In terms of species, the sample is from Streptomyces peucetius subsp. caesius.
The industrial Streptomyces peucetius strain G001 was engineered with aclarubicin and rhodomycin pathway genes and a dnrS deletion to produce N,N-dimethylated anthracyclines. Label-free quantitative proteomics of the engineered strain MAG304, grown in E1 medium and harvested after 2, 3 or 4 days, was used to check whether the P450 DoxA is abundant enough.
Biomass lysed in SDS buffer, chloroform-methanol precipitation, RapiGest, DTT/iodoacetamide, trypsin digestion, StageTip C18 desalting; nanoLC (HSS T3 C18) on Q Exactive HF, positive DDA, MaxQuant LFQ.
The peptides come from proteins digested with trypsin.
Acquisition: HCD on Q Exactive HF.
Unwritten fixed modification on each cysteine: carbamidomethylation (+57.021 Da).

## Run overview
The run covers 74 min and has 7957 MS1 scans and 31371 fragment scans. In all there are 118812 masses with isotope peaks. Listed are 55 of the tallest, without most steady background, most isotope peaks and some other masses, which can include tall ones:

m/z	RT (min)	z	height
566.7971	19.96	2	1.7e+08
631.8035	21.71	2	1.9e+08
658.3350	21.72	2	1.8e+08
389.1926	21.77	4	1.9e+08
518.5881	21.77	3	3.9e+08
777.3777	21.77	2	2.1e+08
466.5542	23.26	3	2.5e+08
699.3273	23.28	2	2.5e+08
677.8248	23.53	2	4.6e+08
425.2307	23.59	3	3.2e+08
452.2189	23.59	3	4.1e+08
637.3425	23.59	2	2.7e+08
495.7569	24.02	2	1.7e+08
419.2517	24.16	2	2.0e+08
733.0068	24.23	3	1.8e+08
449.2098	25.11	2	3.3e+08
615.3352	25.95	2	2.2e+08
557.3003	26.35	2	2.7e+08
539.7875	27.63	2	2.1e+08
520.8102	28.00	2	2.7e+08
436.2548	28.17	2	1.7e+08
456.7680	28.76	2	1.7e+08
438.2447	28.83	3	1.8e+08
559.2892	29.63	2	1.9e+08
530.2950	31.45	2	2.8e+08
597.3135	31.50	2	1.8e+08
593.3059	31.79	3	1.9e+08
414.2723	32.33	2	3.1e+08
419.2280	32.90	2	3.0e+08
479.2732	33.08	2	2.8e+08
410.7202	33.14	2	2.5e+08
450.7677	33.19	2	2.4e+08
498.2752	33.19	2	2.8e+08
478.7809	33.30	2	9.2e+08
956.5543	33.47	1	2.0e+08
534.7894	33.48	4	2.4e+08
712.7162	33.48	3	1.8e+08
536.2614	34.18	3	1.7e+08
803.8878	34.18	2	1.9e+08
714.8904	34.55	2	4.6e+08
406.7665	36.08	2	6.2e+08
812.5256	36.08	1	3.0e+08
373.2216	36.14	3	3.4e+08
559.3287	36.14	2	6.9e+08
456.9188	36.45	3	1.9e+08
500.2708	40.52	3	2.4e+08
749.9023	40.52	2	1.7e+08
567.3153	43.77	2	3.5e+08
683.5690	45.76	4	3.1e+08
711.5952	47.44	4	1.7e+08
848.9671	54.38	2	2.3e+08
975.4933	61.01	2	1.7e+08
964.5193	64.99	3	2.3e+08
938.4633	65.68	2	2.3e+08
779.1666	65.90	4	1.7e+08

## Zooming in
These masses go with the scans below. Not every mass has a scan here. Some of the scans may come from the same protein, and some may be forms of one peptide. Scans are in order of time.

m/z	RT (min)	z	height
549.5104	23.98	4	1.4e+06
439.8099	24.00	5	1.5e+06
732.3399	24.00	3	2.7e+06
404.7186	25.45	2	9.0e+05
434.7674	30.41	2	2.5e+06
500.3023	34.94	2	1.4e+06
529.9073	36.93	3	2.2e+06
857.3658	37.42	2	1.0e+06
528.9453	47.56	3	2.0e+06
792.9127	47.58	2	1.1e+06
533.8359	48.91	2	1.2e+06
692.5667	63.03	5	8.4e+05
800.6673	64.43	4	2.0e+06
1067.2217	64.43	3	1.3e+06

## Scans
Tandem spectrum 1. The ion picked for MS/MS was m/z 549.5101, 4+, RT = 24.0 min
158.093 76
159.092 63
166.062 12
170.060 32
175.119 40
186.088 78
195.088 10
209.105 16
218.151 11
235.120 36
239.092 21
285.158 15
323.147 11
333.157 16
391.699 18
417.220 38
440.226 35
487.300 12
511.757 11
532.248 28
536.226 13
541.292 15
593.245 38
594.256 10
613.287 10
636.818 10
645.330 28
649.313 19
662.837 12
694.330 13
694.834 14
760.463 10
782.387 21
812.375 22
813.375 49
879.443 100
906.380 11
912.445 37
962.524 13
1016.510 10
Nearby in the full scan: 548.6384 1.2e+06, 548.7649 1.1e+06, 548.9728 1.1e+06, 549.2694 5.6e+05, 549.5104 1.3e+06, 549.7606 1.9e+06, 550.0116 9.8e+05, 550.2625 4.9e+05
Peptide call: WATHGGPTDANAHPHLDNAGR 90%
Fragment ions: {"y1-NH3": 158.09, "imm(W)": 159.09, "y1": 175.12, "internal AN": 186.09, "internal HG": 195.09, "internal AH": 209.11, "internal HP": 235.12, "internal NAH": 323.15, "y7^2+": 391.70, "y4": 417.22, "y8^2+": 440.23, "y5": 532.25, "y12^2+": 636.82, "y6": 645.33, "y13^2+": 694.33, "y13^2+ isotope": 694.83, "y7": 782.39, "y16-NH3^2+": 813.38, "y8": 879.44, "y9": 1016.51}

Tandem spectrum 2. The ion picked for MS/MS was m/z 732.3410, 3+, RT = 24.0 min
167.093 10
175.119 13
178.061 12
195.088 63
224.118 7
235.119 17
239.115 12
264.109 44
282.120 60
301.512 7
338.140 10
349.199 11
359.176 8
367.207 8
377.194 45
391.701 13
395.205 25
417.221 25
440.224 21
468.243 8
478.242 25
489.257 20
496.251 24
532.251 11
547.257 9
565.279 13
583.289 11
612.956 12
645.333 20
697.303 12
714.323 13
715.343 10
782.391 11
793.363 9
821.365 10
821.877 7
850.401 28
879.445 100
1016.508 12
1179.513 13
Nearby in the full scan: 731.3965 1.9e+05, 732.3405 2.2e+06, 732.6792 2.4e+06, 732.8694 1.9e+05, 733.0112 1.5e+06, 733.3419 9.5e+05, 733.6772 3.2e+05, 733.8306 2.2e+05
The same neutral mass as scan 1, at another charge and at about the same time. Recurring here: that scan's y4, y5, y6, y7, y7^2+, y8, y8^2+ and y9.
Peptide call: WATHGGPTDANAHPHLDNAGR 90%
Fragment ions: {"y1": 175.12, "b3": 359.18, "y7^2+": 391.70, "y4": 417.22, "y8^2+": 440.22, "y5": 532.25, "y18^3+": 612.96, "y6": 645.33, "y7": 782.39, "y15^2+": 793.36, "y16^2+": 821.88, "y17^2+": 850.40, "y8": 879.45, "y9": 1016.51, "b12": 1179.51}

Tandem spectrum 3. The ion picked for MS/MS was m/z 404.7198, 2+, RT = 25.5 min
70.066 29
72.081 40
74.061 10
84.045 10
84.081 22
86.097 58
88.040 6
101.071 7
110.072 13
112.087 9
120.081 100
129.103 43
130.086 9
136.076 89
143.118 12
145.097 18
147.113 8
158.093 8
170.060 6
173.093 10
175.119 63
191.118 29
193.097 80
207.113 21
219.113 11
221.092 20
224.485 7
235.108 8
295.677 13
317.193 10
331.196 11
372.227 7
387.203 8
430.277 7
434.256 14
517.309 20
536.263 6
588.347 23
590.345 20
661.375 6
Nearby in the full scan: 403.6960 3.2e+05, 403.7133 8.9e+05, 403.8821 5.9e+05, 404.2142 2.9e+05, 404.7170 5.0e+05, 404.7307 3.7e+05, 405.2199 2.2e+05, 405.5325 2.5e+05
Peptide call: GYASLAAR 90%
Protein: Holo-[acyl-carrier-protein] synthase (acpS, A0ABY6IA22)
Fragment ions: {"imm(L/I)": 86.10, "imm(R-NH3)": 112.09, "imm(Y)": 136.08, "y1-NH3": 158.09, "y1": 175.12, "a2": 193.10, "internal YA-CO": 207.11, "b2": 221.09, "internal YA": 235.11, "y3": 317.19, "y4": 430.28, "y5": 517.31, "y6": 588.35}

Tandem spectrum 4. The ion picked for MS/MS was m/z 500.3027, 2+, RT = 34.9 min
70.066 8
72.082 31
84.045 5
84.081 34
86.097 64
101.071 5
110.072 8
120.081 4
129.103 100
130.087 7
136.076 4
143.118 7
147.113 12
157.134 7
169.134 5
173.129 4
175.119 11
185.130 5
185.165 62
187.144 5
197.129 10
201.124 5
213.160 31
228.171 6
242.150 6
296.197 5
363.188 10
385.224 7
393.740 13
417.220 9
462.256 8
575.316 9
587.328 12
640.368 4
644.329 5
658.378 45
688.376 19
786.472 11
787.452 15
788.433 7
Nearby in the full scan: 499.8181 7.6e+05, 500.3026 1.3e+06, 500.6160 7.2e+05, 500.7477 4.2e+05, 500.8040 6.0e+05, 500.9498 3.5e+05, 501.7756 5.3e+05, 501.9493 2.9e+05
Peptide call: VLVTGLGGAGR 99%
Protein: ArsA family ATPase (OGH68_09330, A0ABY6I3W2)
Fragment ions: {"imm(V)": 72.08, "imm(L/I)": 86.10, "internal VT-CO": 173.13, "y1": 175.12, "a2": 185.17, "internal VT": 201.12, "b2": 213.16, "y9-H2O^2+": 385.22, "y5": 417.22, "y7": 587.33, "y8": 688.38, "y9": 787.45}

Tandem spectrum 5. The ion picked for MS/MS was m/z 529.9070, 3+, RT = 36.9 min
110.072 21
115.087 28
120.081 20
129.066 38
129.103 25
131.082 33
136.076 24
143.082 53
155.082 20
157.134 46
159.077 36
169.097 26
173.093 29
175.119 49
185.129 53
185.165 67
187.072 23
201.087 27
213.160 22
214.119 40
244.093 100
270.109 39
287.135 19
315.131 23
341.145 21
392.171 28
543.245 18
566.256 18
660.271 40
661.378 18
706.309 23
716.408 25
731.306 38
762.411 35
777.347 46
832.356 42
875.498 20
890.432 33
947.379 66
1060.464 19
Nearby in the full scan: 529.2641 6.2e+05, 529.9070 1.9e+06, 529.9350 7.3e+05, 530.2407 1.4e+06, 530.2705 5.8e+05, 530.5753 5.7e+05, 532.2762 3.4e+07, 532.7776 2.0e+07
Peptide call: AGDAAAALDTAMHCGR 99%
Fragment ions: {"imm(H)": 110.07, "b2": 129.07, "y1": 175.12, "internal AAA": 214.12, "b3": 244.09, "a4": 287.14, "b4": 315.13, "y3": 392.17, "y10^2+": 566.26, "y5": 660.27, "y6": 731.31, "y7": 832.36, "y8": 947.38, "y9": 1060.46}
Probably mixed in: VIAEADVIAYHCAR (3+), giving b2 213.16, y4 543.25, y5 706.31, y6 777.35, y7 890.43

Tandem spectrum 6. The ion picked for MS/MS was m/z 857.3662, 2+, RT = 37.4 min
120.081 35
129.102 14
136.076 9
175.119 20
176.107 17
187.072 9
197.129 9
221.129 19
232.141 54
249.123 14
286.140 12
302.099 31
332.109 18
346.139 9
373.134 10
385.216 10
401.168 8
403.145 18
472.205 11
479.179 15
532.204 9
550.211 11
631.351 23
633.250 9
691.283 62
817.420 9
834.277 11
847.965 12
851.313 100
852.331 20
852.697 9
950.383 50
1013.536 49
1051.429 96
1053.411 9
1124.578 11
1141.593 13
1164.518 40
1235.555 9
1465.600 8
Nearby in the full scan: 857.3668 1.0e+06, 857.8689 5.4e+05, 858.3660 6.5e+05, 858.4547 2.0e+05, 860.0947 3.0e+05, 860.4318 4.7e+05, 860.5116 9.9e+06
Peptide call: FTDDALTVCPSCDGR 99%
Protein: FmdB family transcriptional regulator (OGH68_15025, A0ABY6I7E9)
Fragment ions: {"imm(F)": 120.08, "y1": 175.12, "internal DA": 187.07, "a2": 221.13, "y2": 232.14, "b2": 249.12, "internal DDA": 302.10, "internal TDD": 332.11, "b3-H2O": 346.14, "internal TDDA": 403.15, "b4": 479.18, "b5-H2O": 532.20, "b5": 550.21, "y6": 691.28, "y7": 851.31, "y8": 950.38, "y9": 1051.43, "y10": 1164.52, "y11": 1235.56, "y13": 1465.60}

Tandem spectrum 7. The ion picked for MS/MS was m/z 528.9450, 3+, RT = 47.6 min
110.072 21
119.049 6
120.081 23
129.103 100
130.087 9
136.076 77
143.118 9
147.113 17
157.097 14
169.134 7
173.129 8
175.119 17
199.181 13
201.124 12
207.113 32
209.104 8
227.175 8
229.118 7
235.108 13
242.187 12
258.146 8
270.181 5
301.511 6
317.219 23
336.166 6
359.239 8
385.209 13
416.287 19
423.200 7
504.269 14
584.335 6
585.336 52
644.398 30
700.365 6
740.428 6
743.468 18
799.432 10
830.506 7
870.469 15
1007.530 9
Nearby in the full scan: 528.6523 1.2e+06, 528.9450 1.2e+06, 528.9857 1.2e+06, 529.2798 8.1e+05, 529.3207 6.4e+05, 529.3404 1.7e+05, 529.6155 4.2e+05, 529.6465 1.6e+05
Peptide call: YAFPVHAVDPEALR 99%
Fragment ions: {"imm(H)": 110.07, "imm(F)": 120.08, "imm(Y)": 136.08, "y1": 175.12, "a2": 207.11, "internal HA": 209.10, "b2": 235.11, "y3": 359.24, "internal HAVD": 423.20, "y9^2+": 504.27, "y5": 585.34, "y6": 700.37, "y7": 799.43, "y8": 870.47, "y9": 1007.53}
Probably mixed in: GVLKVNETVDIVGIK (3+), giving y1 147.11, b2 157.10, b3 270.18, y3 317.22, y4 416.29, y6 644.40, b7 740.43, y7 743.47

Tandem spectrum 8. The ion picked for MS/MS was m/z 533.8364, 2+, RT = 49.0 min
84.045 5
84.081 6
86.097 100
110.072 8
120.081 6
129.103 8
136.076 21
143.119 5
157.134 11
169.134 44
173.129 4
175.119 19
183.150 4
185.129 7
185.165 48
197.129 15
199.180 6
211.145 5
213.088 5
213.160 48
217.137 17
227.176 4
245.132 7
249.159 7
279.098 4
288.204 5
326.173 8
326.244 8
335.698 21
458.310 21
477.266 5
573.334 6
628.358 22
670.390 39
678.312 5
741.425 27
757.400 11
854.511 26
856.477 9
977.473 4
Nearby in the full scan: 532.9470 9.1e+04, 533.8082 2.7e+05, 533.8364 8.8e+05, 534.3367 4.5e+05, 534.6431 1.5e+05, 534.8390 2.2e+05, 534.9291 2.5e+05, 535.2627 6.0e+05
Peptide call: VLIAPDAVLR 99%
Protein: Glycosyltransferase (OGH68_13800, A0ABY6I629)
Fragment ions: {"imm(L/I)": 86.10, "internal IA-CO": 157.13, "y1": 175.12, "internal IA": 185.13, "a2": 185.17, "internal LI-CO": 199.18, "internal PD": 213.09, "b2": 213.16, "internal LI": 227.18, "y2": 288.20, "b3": 326.24, "y6^2+": 335.70, "y4": 458.31, "y5": 573.33, "y6": 670.39, "y7": 741.43, "y8": 854.51}

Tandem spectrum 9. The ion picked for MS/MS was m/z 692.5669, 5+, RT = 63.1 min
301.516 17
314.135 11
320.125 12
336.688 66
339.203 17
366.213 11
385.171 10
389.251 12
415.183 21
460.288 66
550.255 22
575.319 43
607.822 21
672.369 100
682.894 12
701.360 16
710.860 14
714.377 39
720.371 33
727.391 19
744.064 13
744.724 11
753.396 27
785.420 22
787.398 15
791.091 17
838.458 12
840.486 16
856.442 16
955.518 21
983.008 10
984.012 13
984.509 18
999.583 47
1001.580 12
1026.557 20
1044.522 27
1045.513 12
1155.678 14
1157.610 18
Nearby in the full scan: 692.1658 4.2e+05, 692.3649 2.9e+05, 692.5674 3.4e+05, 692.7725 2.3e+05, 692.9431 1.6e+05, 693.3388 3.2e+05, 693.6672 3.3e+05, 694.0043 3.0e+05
Peptide call: TREVLDAAAGLEGHIFNLGHGVLPTTDPDALTR at M+2 90%
Protein: Uroporphyrinogen decarboxylase (hemE, A0ABY6IG21)
Fragment ions: {"internal TDP": 314.14, "y6^2+": 336.69, "y3": 389.25, "internal PTTD": 415.18, "y4": 460.29, "y5": 575.32, "y6": 672.37, "b20^3+": 701.36, "b14^2+": 710.86, "b6": 714.38, "b21^3+": 720.37, "b22^3+": 753.40, "b7": 785.42, "y7": 787.40, "b23^3+": 791.09, "b8": 856.44, "b19^2+": 983.01, "b10": 984.51}

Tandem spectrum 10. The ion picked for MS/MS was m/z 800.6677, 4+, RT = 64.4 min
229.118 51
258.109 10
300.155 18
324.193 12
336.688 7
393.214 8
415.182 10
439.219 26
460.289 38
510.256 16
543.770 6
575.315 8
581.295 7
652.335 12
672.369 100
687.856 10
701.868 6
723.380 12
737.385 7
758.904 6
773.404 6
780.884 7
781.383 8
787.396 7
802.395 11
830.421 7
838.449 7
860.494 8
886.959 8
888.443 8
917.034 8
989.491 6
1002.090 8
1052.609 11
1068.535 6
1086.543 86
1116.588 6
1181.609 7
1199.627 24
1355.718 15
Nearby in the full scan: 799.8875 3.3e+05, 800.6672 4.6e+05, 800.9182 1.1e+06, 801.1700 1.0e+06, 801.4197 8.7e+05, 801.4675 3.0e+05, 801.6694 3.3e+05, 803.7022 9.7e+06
Peptide call: EVLDAAAGLEGHIFNLGHGVLPTTDPDALTR 90%
Protein: Uroporphyrinogen decarboxylase (hemE, A0ABY6IG21)
Fragment ions: {"b2": 229.12, "internal DAA": 258.11, "internal LDA": 300.16, "b3-H2O": 324.19, "y6^2+": 336.69, "internal PTTD": 415.18, "b4-H2O": 439.22, "y4": 460.29, "b5-H2O": 510.26, "y10^2+": 543.77, "y5": 575.32, "b6-H2O": 581.30, "b7-H2O": 652.34, "y6": 672.37, "y7": 787.40, "y8": 888.44, "y9": 989.49, "y10-H2O": 1068.54, "y10": 1086.54, "y11-H2O": 1181.61, "y11": 1199.63, "y13": 1355.72}

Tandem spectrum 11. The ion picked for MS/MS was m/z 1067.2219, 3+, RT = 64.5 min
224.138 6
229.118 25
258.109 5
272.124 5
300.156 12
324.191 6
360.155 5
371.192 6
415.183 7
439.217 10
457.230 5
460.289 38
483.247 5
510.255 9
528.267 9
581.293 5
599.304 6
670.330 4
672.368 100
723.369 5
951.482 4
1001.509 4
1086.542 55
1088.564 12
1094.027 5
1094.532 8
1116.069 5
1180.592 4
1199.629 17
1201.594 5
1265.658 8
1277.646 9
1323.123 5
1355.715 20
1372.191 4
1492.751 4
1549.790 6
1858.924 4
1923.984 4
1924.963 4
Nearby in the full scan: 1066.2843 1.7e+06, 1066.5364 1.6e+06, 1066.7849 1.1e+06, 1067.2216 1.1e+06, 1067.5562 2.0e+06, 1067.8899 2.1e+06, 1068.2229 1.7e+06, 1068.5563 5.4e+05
Same neutral mass as scan 10, in a different charge state and at about the same time. The peaks in common include scan 10's b2, y4, y6, y10, y11 and y13.
Peptide call: EVLDAAAGLEGHIFNLGHGVLPTTDPDALTR 99%
Protein: Uroporphyrinogen decarboxylase (hemE, A0ABY6IG21)
Fragment ions: {"b2": 229.12, "internal DAA": 258.11, "internal LDA": 300.16, "b3-H2O": 324.19, "internal LDAA": 371.19, "internal PTTD": 415.18, "b4-H2O": 439.22, "b4": 457.23, "y4": 460.29, "b5-H2O": 510.26, "b5": 528.27, "b6-H2O": 581.29, "b6": 599.30, "b7": 670.33, "y6": 672.37, "b19^2+": 951.48, "y10": 1086.54, "y21^2+": 1116.07, "y22^2+": 1180.59, "y11": 1199.63, "y24^2+": 1265.66, "y13": 1355.72, "y27^2+": 1372.19, "y15": 1549.79, "y18": 1923.98}

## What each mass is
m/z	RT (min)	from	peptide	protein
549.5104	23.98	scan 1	WATHGGPTDANAHPHLDNAGR	-
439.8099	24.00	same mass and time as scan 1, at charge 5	WATHGGPTDANAHPHLDNAGR	-
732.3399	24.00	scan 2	WATHGGPTDANAHPHLDNAGR	-
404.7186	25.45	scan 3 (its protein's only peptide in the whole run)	GYASLAAR	acpS (rests on one peptide)
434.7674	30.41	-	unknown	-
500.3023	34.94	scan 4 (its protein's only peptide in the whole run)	VLVTGLGGAGR	ArsA family ATPase (A0ABY6I3W2) (rests on one peptide)
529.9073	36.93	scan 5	AGDAAAALDTAMHCGR	-
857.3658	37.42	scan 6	FTDDALTVCPSCDGR	FmdB family transcriptional regulator (A0ABY6I7E9)
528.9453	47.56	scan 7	YAFPVHAVDPEALR	-
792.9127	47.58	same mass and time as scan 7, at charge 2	YAFPVHAVDPEALR	-
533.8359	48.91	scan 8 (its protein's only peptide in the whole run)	VLIAPDAVLR	Glycosyltransferase (A0ABY6I629) (rests on one peptide)
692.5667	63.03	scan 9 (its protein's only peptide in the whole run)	TREVLDAAAGLEGHIFNLGHGVLPTTDPDALTR at M+2	hemE (rests on one peptide)
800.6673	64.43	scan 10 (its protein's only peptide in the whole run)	EVLDAAAGLEGHIFNLGHGVLPTTDPDALTR	hemE (rests on one peptide)
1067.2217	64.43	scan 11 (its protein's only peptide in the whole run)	EVLDAAAGLEGHIFNLGHGVLPTTDPDALTR	hemE (rests on one peptide)

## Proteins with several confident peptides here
- Scans 9, 10 and 11: 2 peptides of Uroporphyrinogen decarboxylase (hemE, A0ABY6IG21). These scans cover residues 311-343 of its 354 residues.